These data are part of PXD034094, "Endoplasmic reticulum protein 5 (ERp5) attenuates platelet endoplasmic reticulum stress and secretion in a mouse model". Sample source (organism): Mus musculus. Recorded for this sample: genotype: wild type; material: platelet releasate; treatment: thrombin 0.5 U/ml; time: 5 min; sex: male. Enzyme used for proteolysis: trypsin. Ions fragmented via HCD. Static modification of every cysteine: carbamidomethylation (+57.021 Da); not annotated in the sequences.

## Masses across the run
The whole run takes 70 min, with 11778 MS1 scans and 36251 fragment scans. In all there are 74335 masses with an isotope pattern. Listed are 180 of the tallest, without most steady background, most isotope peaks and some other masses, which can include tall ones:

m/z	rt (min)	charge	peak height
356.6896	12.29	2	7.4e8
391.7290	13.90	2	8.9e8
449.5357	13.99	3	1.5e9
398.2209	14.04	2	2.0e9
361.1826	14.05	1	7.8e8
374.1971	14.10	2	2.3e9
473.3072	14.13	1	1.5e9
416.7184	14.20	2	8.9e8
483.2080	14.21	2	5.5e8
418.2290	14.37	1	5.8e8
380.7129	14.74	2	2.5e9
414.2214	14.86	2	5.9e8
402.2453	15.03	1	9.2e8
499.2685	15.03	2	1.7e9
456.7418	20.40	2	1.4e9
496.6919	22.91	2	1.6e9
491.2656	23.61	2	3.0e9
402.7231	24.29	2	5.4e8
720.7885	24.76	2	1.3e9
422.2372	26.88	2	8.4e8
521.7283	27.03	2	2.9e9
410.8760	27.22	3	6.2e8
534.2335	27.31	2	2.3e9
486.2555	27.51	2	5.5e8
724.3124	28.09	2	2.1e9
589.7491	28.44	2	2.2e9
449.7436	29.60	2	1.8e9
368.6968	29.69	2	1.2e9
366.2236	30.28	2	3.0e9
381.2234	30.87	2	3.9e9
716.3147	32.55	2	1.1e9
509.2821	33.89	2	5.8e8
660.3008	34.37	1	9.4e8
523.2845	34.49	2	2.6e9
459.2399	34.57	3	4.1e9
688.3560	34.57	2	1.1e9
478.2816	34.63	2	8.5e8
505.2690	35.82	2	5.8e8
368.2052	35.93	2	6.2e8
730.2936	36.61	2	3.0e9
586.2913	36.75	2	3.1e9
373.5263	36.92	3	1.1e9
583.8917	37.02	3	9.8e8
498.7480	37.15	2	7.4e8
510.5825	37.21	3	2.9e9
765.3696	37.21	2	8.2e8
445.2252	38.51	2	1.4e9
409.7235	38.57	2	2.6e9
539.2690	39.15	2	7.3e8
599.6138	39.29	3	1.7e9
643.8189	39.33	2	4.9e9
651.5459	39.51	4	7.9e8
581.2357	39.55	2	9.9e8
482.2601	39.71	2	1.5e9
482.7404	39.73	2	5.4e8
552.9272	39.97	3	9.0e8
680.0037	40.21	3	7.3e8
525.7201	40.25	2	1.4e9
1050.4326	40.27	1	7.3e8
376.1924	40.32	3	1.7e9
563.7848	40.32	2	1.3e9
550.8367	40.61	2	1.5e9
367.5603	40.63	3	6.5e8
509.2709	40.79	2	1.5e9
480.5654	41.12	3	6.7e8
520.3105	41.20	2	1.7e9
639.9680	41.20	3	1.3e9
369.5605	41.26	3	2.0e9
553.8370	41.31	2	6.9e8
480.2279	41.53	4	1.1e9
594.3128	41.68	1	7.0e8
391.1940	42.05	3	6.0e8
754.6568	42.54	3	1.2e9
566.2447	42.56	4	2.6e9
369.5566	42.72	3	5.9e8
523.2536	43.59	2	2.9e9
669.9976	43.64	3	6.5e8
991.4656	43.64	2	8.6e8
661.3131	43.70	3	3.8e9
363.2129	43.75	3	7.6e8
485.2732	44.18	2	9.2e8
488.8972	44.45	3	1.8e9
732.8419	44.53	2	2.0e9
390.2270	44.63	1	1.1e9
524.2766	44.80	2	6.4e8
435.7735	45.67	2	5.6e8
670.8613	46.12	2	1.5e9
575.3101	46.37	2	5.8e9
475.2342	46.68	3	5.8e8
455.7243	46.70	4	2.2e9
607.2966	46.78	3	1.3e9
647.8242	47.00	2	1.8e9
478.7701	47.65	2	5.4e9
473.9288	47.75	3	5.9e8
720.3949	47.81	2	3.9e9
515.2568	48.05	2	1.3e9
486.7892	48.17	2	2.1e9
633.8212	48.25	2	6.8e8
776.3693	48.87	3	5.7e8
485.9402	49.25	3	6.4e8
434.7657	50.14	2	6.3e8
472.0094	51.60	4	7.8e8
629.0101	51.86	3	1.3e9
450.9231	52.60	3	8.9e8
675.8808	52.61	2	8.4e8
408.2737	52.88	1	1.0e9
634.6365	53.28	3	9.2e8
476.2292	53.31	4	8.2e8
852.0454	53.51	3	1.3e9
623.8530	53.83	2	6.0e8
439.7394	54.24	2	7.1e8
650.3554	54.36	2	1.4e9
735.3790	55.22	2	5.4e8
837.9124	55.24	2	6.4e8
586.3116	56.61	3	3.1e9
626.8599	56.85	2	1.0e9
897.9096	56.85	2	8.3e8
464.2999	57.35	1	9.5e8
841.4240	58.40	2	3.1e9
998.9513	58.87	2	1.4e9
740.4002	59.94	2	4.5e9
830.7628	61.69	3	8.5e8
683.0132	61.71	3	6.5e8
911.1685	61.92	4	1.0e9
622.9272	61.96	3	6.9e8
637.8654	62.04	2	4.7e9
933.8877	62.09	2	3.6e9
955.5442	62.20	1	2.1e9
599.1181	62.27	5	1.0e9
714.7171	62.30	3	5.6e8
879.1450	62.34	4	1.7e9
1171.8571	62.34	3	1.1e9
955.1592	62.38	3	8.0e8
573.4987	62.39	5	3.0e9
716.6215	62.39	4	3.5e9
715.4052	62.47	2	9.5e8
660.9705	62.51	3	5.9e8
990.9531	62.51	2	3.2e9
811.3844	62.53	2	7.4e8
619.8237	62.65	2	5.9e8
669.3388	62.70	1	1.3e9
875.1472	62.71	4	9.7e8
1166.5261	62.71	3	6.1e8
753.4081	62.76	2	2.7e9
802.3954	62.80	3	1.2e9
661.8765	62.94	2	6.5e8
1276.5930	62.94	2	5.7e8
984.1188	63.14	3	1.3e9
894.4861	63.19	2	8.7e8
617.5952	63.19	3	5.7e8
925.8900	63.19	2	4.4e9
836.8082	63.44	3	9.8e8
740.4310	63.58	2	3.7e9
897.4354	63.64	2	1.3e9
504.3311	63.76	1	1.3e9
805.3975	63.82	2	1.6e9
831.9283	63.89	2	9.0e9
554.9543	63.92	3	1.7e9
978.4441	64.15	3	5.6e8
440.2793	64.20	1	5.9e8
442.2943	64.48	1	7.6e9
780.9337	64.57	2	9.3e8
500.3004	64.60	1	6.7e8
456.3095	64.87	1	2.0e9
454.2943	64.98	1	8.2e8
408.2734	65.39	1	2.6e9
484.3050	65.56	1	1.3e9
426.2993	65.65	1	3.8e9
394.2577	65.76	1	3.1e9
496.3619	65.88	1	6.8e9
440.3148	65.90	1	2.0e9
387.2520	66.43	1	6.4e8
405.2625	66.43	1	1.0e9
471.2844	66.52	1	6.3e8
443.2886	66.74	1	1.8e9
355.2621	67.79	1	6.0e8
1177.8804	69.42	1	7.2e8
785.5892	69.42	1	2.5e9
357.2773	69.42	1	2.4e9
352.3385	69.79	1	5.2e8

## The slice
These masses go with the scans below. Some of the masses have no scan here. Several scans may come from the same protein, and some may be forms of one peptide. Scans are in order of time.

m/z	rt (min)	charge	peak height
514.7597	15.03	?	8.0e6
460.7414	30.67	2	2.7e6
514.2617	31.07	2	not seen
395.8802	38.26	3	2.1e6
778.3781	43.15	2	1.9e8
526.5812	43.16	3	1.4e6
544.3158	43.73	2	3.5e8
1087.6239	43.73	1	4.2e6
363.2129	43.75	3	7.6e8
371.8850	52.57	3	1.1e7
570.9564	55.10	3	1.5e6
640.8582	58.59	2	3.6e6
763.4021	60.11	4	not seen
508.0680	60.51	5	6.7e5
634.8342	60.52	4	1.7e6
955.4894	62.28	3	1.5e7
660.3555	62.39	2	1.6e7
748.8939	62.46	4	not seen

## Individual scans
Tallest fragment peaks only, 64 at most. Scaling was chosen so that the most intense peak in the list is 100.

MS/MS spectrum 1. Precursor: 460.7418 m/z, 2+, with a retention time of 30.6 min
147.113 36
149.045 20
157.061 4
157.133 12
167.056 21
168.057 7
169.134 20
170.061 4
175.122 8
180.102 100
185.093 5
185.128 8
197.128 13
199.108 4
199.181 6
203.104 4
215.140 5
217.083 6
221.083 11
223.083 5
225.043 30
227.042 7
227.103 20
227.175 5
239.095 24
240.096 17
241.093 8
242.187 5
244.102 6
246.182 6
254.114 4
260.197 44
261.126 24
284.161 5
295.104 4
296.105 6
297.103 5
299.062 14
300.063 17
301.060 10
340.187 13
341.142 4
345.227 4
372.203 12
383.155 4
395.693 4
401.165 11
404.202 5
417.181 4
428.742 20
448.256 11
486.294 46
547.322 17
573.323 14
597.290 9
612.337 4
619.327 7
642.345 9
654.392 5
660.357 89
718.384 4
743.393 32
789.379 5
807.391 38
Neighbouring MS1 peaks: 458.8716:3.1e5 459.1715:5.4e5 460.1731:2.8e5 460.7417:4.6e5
Possible identities:
1. LM[Oxidation]SSPELK 0.99
Protein: Apolipoprotein N (Apon, G3X9D6)
Ions assigned: 147.113 y1 | 260.197 y2 | 486.294 y4 | 573.323 y5 | 660.357 y6 | 807.391 y7 | 404.202 y7^2 | 261.126 b2 | 242.187 y2-H2O | 642.345 y6-H2O | 743.393 y7-CH4SO | 789.379 y7-H2O | 372.203 y7-CH4SO^2 | 197.128 b2-CH4SO | 284.161 b3-CH4SO | 417.181 b4-H2O | 597.290 b6-CH4SO | 428.742 precursor-CH4SO^2 | 340.187 internal PEL | 401.165 internal SSPE

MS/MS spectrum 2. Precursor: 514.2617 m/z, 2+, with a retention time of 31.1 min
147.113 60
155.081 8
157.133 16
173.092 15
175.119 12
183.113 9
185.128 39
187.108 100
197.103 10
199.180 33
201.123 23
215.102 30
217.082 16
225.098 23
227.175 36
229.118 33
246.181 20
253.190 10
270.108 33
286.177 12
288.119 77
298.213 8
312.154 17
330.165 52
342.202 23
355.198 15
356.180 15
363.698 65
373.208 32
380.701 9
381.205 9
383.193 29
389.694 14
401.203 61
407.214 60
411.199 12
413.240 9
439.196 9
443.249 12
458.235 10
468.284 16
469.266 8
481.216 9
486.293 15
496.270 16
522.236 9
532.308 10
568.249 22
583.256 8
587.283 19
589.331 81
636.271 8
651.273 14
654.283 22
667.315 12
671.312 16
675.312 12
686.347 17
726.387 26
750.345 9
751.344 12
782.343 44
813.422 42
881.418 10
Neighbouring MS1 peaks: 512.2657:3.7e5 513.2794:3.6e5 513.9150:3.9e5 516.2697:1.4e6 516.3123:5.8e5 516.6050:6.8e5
Possible identities:
1. DVSHGSAQVK 0.99
Protein: Hemoglobin subunit alpha (Hba, P01942) (or a close relative)
Ions assigned: 147.113 y1 | 246.181 y2 | 532.308 y5 | 589.331 y6 | 726.387 y7 | 363.698 y7^2 | 813.422 y8 | 407.214 y8^2 | 215.102 b2 | 439.196 b4 | 654.283 b7 | 782.343 b8 | 881.418 b9 | 636.271 b7-H2O | 187.108 a2 | 411.199 a4

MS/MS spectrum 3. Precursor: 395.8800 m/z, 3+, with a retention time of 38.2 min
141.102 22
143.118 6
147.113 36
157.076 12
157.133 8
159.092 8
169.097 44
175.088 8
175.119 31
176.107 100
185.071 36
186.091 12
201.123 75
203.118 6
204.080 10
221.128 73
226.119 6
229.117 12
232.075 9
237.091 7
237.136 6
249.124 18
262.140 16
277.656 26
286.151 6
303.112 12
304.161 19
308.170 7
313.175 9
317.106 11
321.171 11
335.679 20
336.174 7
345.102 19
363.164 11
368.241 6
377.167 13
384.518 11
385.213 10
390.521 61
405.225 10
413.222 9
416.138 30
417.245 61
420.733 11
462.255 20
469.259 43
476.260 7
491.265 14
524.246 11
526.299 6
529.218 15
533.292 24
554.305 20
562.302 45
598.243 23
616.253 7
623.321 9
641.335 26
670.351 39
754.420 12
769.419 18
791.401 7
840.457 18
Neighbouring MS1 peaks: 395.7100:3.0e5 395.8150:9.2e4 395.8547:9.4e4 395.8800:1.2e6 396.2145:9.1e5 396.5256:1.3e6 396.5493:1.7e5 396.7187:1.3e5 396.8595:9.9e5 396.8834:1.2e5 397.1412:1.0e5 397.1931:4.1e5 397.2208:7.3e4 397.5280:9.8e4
Possible identities:
1. FTPAVHASLDK 0.99
Protein: Hemoglobin subunit alpha (Hba, P01942) (or a close relative)
Ions assigned: 147.113 y1 | 262.140 y2 | 462.255 y4 | 533.292 y5 | 670.351 y6 | 335.679 y6^2 | 769.419 y7 | 385.213 y7^2 | 840.457 y8 | 420.733 y8^2 | 469.259 y9^2 | 313.175 y9^3 | 249.124 b2 | 221.128 a2 | 308.170 internal AVH | 405.225 internal PAVH | 476.260 internal PAVHA

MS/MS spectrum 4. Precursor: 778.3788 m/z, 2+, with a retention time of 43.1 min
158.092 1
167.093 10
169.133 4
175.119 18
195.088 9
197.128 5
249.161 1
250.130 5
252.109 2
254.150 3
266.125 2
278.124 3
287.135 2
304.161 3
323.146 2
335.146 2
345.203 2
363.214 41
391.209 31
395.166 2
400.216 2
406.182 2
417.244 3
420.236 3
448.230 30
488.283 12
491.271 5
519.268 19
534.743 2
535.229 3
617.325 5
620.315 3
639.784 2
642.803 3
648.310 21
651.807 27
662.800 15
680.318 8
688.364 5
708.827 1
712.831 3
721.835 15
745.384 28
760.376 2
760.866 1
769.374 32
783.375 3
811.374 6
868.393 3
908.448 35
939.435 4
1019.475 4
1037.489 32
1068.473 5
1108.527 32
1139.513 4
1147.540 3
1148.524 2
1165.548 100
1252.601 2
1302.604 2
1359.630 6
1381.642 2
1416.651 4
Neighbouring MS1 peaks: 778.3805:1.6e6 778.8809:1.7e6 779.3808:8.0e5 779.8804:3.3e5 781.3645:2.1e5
Possible identities:
1. IKETYGDTEAICR 0.35
Protein: Plasma membrane calcium-transporting ATPase 2 (Atp2b2, Q9R0K7), if the peptide is right
Ions assigned: 175.119 y1 | 335.146 y2 | 448.230 y3 | 519.268 y4 | 648.310 y5 | 721.835 y12^2 | 908.448 b8 | 1037.489 b9 | 1108.527 b10 | 1381.642 b12 | 158.092 y1-NH3 | 712.831 y12-H2O^2 | 617.325 b5-H2O | 1019.475 b9-H2O | 769.374 precursor-H2O^2

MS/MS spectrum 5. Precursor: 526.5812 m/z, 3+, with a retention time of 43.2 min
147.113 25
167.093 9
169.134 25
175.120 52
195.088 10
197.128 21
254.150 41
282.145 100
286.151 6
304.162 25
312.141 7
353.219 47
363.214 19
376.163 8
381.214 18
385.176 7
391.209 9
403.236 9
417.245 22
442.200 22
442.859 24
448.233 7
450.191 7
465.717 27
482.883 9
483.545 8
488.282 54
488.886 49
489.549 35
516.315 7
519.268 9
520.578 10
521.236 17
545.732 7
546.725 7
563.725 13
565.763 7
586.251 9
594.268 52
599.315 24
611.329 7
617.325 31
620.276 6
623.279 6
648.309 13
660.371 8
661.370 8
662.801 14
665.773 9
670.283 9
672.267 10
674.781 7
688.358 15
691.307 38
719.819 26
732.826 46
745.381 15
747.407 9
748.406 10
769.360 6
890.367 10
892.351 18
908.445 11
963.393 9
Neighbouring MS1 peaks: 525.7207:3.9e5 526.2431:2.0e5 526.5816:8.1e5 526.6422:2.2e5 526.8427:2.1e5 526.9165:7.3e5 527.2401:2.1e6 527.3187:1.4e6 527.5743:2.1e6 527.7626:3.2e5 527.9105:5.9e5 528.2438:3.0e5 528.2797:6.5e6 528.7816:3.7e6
Possible identities: none found

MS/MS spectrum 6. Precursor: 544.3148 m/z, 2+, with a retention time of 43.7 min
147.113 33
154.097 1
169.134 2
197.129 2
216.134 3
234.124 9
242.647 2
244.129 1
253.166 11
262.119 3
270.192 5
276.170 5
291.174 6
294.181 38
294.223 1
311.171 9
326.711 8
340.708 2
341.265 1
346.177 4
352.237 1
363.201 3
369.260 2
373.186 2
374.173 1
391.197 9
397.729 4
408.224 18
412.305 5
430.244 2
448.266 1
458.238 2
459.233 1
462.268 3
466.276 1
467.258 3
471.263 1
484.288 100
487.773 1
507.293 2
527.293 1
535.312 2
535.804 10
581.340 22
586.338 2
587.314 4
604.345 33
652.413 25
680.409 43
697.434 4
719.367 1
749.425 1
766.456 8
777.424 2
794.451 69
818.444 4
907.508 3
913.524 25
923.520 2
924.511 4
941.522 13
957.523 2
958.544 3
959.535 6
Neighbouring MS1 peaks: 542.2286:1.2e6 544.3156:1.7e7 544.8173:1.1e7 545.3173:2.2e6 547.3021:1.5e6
Possible identities:
1. LRVDPVNFK 0.99
Protein: Hemoglobin subunit alpha (Hba, P01942) (or a close relative)
Ions assigned: 147.113 y1 | 294.181 y2 | 408.224 y3 | 507.293 y4 | 604.345 y5 | 719.367 y6 | 818.444 y7 | 487.773 y8^2 | 270.192 b2 | 369.260 b3 | 484.288 b4 | 242.647 b4^2 | 581.340 b5 | 291.174 b5^2 | 680.409 b6 | 340.708 b6^2 | 794.451 b7 | 397.729 b7^2 | 941.522 b8 | 471.263 b8^2 | 276.170 y2-H2O | 391.197 y3-NH3 | 587.314 y5-NH3 | 957.523 y8-NH3 | 253.166 b2-NH3 | 352.237 b3-NH3 | 466.276 b4-H2O | 467.258 b4-NH3 | 777.424 b7-NH3 | 341.265 a3 | 652.413 a6 | 766.456 a7 | 913.524 a8 | 535.312 precursor-H2O^2 | 535.804 precursor-NH3^2 | 169.134 internal PV-CO | 197.129 internal PV | 234.124 internal NF-CO | 262.119 internal NF | 311.171 internal PVN | 458.238 internal PVNF

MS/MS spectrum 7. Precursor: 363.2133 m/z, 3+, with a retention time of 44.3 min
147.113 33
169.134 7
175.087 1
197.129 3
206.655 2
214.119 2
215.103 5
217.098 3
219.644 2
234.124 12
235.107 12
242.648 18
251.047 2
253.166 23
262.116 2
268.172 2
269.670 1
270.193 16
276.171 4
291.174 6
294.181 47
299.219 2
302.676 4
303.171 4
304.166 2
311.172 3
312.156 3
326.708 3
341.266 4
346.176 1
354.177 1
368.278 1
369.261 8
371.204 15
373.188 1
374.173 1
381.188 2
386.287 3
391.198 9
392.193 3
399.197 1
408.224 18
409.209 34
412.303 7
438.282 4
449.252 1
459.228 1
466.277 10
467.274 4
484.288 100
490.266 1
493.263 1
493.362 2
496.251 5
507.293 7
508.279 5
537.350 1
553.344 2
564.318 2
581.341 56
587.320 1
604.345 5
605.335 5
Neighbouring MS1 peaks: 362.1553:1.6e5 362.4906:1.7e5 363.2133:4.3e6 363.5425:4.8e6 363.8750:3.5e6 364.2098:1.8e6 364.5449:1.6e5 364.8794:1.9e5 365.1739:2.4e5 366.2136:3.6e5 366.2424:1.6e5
The same neutral mass as scan 6, in a different charge state. The peaks in common include scan 6's b4^2, b5, b5^2, y1, y2, y3, y4 and y5.
Possible identities:
1. LRVDPVNFK 0.99
Protein: Hemoglobin subunit alpha (Hba, P01942) (or a close relative)
Ions assigned: 147.113 y1 | 294.181 y2 | 408.224 y3 | 507.293 y4 | 604.345 y5 | 302.676 y5^2 | 270.193 b2 | 369.261 b3 | 484.288 b4 | 242.648 b4^2 | 581.341 b5 | 291.174 b5^2 | 276.171 y2-H2O | 391.198 y3-NH3 | 490.266 y4-NH3 | 587.320 y5-NH3 | 253.166 b2-NH3 | 466.277 b4-H2O | 564.318 b5-NH3 | 341.266 a3 | 553.344 a5 | 169.134 internal PV-CO | 197.129 internal PV | 214.119 internal VN | 215.103 internal VD | 234.124 internal NF-CO | 262.116 internal NF | 311.172 internal PVN | 312.156 internal VDP | 371.204 internal RVD

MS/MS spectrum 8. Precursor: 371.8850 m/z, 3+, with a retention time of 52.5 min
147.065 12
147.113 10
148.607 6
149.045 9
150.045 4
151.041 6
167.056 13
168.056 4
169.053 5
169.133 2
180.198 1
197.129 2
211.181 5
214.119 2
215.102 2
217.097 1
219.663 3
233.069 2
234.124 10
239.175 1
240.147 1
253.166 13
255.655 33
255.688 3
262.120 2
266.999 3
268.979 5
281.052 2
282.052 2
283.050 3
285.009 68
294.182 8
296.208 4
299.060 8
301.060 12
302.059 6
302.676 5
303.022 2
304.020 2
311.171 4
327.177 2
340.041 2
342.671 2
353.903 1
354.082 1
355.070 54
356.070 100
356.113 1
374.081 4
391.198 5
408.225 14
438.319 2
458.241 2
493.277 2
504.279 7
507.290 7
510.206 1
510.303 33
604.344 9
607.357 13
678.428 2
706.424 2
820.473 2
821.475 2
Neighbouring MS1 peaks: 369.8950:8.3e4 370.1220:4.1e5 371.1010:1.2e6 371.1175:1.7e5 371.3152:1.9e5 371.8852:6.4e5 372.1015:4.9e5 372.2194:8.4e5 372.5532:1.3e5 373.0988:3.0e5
Against scan 7, this peptide measures about 26.02 Da heavier. Recurring here: scan 7's y1, y2, y3, y4, y5 and y5^2. Moved by the same mass, divided by the ion's charge: that scan's b2 to 296.208, b4 to 510.303, b4^2 to 255.655, b5 to 607.357.
Possible identities:
1. [Delta:H(2)C(2)]-LRVDPVNFK 0.75
Protein: Hemoglobin subunit alpha (Hba, P01942) (or a close relative), if the peptide is right
Ions assigned: 147.113 y1 | 294.182 y2 | 408.225 y3 | 507.290 y4 | 604.344 y5 | 302.676 y5^2 | 296.208 b2 | 148.607 b2^2 | 510.303 b4 | 255.655 b4^2 | 607.357 b5 | 706.424 b6 | 820.473 b7 | 391.198 y3-NH3 | 493.277 b4-NH3 | 678.428 a6 | 311.171 internal PVN | 458.241 internal PVNF | 821.475 b7 M+1

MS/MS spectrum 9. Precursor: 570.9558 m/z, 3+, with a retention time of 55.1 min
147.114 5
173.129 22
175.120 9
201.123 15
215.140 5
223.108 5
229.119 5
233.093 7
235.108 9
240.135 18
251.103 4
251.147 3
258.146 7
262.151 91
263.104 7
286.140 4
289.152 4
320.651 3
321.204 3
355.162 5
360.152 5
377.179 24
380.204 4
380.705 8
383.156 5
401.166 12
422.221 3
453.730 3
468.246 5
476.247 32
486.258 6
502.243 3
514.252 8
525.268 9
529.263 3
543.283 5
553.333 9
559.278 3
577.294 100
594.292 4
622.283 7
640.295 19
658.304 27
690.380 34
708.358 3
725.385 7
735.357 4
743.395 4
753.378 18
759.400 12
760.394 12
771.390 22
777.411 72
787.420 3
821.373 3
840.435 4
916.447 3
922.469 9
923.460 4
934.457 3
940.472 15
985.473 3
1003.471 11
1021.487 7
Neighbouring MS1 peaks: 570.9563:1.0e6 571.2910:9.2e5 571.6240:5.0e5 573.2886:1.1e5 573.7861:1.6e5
Possible identities:
1. VIMSCKSQSSLLN[Deamidated]SR 0.30
2. VIMSCKSSQSLLN[Deamidated]SR 0.15
Ions assigned, taking the likeliest candidate: 175.120 y1 | 262.151 y2 | 377.179 y3 | 690.380 y6 | 777.411 y7 | 934.457 b8 | 1021.487 b9 | 360.152 y3-NH3 | 759.400 y7-H2O | 760.394 y7-NH3 | 380.204 y7-H2O^2 | 916.447 b8-H2O | 1003.471 b9-H2O | 502.243 b9-H2O^2

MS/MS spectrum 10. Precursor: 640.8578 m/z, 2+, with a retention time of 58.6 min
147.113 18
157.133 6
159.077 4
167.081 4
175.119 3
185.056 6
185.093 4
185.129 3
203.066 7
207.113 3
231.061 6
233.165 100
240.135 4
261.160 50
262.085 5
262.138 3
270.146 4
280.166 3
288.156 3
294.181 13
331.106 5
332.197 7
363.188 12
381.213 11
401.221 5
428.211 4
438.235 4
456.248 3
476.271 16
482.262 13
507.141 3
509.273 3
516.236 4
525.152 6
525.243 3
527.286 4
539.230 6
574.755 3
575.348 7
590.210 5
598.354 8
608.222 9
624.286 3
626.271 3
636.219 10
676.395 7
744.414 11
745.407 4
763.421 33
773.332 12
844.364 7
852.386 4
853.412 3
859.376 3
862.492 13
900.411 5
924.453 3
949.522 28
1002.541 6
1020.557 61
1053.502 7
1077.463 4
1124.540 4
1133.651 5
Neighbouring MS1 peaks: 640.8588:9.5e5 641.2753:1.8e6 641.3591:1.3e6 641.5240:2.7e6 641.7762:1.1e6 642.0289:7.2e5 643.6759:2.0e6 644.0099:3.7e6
Possible identities:
1. FLASVSTVLTS[Formyl]K 0.40
2. FIASVSTVLTS[Formyl]K 0.40
Protein: Hemoglobin subunit alpha (Hba, P01942) (or a close relative)
Ions assigned, taking the likeliest candidate: 147.113 y1 | 262.138 y2 | 363.188 y3 | 476.271 y4 | 575.348 y5 | 676.395 y6 | 763.421 y7 | 862.492 y8 | 949.522 y9 | 1020.557 y10 | 1133.651 y11 | 261.160 b2 | 332.197 b3 | 745.407 y7-H2O | 1002.541 y10-H2O | 401.221 b4-H2O | 233.165 a2 | 157.133 internal LA-CO | 159.077 internal AS | 185.129 internal LA | 270.146 internal VST-H2O | 288.156 internal VST

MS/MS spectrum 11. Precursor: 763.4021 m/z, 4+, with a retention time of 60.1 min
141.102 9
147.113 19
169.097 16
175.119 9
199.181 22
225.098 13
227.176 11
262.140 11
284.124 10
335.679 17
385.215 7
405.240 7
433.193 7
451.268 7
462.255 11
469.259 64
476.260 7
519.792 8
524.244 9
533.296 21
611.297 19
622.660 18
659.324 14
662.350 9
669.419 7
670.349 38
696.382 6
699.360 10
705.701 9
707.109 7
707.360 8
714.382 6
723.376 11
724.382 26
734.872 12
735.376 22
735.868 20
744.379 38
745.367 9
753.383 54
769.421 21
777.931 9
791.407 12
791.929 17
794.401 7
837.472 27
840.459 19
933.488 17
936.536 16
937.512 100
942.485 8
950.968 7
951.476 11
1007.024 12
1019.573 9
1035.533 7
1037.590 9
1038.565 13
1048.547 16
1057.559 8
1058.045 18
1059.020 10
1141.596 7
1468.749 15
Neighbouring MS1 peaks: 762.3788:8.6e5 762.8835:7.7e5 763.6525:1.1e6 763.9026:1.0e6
Relative to scan 3, the neutral mass is about 1864.96 Da heavier. Recurring here: that scan's y4, y5, y6, y6^2, y7, y7^2, y8 and y9^2.
Possible identities:
1. LLSHCLLVTLASHHPADFTPAVHASLDK 0.99
Protein: Hemoglobin subunit alpha (Hba, P01942) (or a close relative)
Ions assigned: 147.113 y1 | 262.140 y2 | 462.255 y4 | 533.296 y5 | 670.349 y6 | 335.679 y6^2 | 769.421 y7 | 385.215 y7^2 | 840.459 y8 | 937.512 y9 | 469.259 y9^2 | 1038.565 y10 | 519.792 y10^2 | 1468.749 y14 | 734.872 y14^2 | 950.968 y18^2 | 1058.045 y20^2 | 705.701 y20^3 | 227.176 b2 | 451.268 b4 | 611.297 b5 | 724.382 b6 | 837.472 b7 | 936.536 b8 | 1037.590 b9 | 791.929 b14^2 | 933.488 b17^2 | 622.660 b17^3 | 1007.024 b18^2 | 1057.559 b19^2 | 1141.596 b21^2 | 794.401 y15-H2O^2 | 1019.573 b9-H2O | 1048.547 b19-H2O^2 | 199.181 a2 | 141.102 internal PA-CO | 169.097 internal PA | 225.098 internal SH | 284.124 internal PAD | 433.193 internal ASHH | 476.260 internal PAVHA | 951.476 y18^2 M+1

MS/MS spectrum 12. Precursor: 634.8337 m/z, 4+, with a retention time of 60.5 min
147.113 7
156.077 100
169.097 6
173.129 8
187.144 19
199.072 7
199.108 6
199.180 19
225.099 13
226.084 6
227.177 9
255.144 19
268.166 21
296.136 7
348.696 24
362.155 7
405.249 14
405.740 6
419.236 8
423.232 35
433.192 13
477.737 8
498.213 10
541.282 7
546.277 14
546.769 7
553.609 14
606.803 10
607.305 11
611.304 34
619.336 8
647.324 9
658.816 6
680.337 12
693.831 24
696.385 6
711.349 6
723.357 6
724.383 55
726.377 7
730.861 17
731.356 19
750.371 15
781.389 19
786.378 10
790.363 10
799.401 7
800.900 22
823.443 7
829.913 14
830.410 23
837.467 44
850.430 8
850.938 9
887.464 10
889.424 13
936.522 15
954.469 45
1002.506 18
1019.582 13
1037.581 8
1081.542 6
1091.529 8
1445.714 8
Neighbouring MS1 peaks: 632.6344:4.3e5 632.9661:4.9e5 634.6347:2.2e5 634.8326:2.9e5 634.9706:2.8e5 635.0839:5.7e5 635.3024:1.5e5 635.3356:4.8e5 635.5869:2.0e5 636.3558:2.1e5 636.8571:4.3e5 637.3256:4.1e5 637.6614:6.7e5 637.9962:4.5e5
Relative to scan 11, this peptide measures about 514.27 Da lighter. Recurring here: scan 11's b2, b5, b6, b7 and b9. Moved by the same mass, divided by the ion's charge: that scan's y6 to 156.077 (y1 here), y7 to 255.144 (y2 here), y9 to 423.232 (y4 here), y14 to 954.469 (y9 here), y14^2 to 477.737 (y9^2 here).
Possible identities:
1. LLSHCLLVTLASHHPADFTPAVH 0.99
Protein: Hemoglobin subunit alpha (Hba, P01942) (or a close relative)
Ions assigned: 156.077 y1 | 255.144 y2 | 423.232 y4 | 786.378 y7 | 954.469 y9 | 477.737 y9^2 | 1091.529 y10 | 693.831 y13^2 | 750.371 y14^2 | 800.900 y15^2 | 850.430 y16^2 | 227.177 b2 | 611.304 b5 | 724.383 b6 | 837.467 b7 | 419.236 b7^2 | 1037.581 b9 | 199.180 a2 | 696.385 a6 | 169.097 internal PA | 199.108 internal TP | 225.099 internal SH | 268.166 internal PAV | 296.136 internal ASH | 362.155 internal SHH | 433.192 internal ASHH | 498.213 internal LSHC | 850.938 y16^2 M+1

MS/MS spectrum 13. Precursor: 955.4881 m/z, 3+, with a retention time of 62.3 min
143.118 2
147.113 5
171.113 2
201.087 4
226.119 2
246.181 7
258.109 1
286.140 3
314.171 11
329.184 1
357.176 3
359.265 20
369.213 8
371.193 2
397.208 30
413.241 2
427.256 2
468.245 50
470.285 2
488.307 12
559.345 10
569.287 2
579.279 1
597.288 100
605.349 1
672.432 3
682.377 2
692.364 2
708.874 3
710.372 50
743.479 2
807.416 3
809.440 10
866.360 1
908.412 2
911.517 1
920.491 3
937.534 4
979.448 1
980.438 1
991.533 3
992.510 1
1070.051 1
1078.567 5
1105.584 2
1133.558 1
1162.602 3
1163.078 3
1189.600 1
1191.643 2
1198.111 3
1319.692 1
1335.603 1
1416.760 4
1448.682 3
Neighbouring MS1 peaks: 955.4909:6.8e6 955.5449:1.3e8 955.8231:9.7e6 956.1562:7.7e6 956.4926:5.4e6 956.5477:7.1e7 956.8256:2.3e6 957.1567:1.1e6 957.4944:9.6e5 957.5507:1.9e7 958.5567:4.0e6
Possible identities:
1. VADALAS[Formyl]AAGHLDDLPGALSALSDLHAHK 0.35
Protein: Hemoglobin subunit alpha (Hba, P01942) (or a close relative), if the peptide is right
Ions assigned: 147.113 y1 | 605.349 y5 | 807.416 y7 | 920.491 y8 | 991.533 y9 | 1078.567 y10 | 1191.643 y11 | 1319.692 y13 | 1416.760 y14 | 708.874 y14^2 | 1162.602 y23^2 | 1198.111 y24^2 | 171.113 b2 | 286.140 b3 | 357.176 b4 | 1105.584 b12 | 1335.603 b14 | 1448.682 b15 | 1189.600 y24-NH3^2 | 143.118 a2 | 329.184 a4

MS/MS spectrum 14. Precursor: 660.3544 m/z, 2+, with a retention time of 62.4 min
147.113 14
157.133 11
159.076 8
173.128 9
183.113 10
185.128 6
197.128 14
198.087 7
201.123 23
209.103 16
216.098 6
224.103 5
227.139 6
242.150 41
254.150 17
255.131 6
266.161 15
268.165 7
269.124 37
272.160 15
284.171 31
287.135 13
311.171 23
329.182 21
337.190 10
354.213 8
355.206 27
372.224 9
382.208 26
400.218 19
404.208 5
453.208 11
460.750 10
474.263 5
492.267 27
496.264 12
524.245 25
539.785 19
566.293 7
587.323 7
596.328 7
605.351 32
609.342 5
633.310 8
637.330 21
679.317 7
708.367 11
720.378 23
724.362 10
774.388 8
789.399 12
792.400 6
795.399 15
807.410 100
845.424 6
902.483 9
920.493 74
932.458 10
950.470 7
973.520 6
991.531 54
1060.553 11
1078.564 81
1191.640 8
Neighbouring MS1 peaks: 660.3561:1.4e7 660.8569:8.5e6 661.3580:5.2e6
Possible identities:
1. GALSALSDLHAHK 0.99
Protein: Hemoglobin subunit alpha (Hba, P01942) (or a close relative)
Ions assigned: 147.113 y1 | 284.171 y2 | 355.206 y3 | 492.267 y4 | 605.351 y5 | 720.378 y6 | 807.410 y7 | 404.208 y7^2 | 920.493 y8 | 460.750 y8^2 | 991.531 y9 | 496.264 y9^2 | 1078.564 y10 | 539.785 y10^2 | 1191.640 y11 | 596.328 y11^2 | 242.150 b3 | 329.182 b4 | 400.218 b5 | 266.161 y2-H2O | 789.399 y7-H2O | 902.483 y8-H2O | 973.520 y9-H2O | 1060.553 y10-H2O | 587.323 y11-H2O^2 | 311.171 b4-H2O | 382.208 b5-H2O | 372.224 a5 | 157.133 internal AL-CO | 159.076 internal SA | 173.128 internal LS-CO | 183.113 internal LS-H2O | 185.128 internal AL | 201.123 internal LS | 209.103 internal HA | 254.150 internal ALS-H2O | 272.160 internal ALS | 453.208 internal SDLH

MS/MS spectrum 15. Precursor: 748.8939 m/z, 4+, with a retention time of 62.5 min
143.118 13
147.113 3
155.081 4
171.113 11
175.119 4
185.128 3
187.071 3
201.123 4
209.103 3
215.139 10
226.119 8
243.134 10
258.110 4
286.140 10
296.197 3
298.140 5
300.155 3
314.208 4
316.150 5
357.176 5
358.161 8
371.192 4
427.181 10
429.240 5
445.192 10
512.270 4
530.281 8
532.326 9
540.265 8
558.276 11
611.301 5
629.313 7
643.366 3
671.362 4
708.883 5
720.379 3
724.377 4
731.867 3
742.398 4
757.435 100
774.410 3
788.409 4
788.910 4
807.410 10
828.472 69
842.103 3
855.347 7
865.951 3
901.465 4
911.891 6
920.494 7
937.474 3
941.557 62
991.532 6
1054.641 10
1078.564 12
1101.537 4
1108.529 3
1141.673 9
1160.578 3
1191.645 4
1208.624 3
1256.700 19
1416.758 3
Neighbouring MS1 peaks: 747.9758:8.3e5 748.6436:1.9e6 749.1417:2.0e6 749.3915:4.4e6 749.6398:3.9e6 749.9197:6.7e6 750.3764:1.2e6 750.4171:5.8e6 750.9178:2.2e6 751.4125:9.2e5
Possible identities:
1. K[Formyl]VADALASAAGHLDDLPGALSALSDLHAHK 0.20
2. KVADALANAAGHLDDLPGALSALSDLHAHK via the M+1 peak 0.10
Protein: Hemoglobin subunit alpha (Hba, P01942) (or a close relative), if the peptide is right
Ions assigned, taking the likeliest candidate: 147.113 y1 | 720.379 y6 | 807.410 y7 | 920.494 y8 | 991.532 y9 | 1078.564 y10 | 1191.645 y11 | 1416.758 y14 | 708.883 y14^2 | 901.465 b19^2

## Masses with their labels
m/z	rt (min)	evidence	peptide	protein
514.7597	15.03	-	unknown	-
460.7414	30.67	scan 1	LM[Oxidation]SSPELK	Apon
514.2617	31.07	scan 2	DVSHGSAQVK	Hba (or a close relative)
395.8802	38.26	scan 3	FTPAVHASLDK	Hba (or a close relative)
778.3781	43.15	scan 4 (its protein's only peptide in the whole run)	IKETYGDTEAICR (only a guess)	Atp2b2, if the peptide is right (rests on one peptide)
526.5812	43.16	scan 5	unknown	-
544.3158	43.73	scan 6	LRVDPVNFK	Hba (or a close relative)
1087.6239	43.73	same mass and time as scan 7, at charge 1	LRVDPVNFK	Hba (or a close relative)
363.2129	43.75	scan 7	LRVDPVNFK	Hba (or a close relative)
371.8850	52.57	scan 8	[Delta:H(2)C(2)]-LRVDPVNFK (uncertain)	Hba (or a close relative), if the peptide is right
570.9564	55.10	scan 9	VIMSCKSQSSLLN[Deamidated]SR (only a guess)	-
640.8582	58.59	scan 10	FLASVSTVLTS[Formyl]K (I or L uncertain)	Hba (or a close relative)
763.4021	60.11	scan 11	LLSHCLLVTLASHHPADFTPAVHASLDK	Hba (or a close relative)
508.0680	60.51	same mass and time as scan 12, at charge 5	LLSHCLLVTLASHHPADFTPAVH	Hba (or a close relative)
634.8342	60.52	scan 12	LLSHCLLVTLASHHPADFTPAVH	Hba (or a close relative)
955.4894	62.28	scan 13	VADALAS[Formyl]AAGHLDDLPGALSALSDLHAHK (only a guess)	Hba (or a close relative), if the peptide is right
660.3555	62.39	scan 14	GALSALSDLHAHK	Hba (or a close relative)
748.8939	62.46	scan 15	K[Formyl]VADALASAAGHLDDLPGALSALSDLHAHK (only a guess)	Hba (or a close relative), if the peptide is right

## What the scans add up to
- Scans 2, 3, 6, 7, 10, 11, 12 and 14: 7 peptides of Hemoglobin subunit alpha (Hba, P01942). These scans cover residues 48-57 and 79-140 of its 142 residues. 1 of the peptides could also come from a close relative. Scans 8, 13 and 15 may belong here too.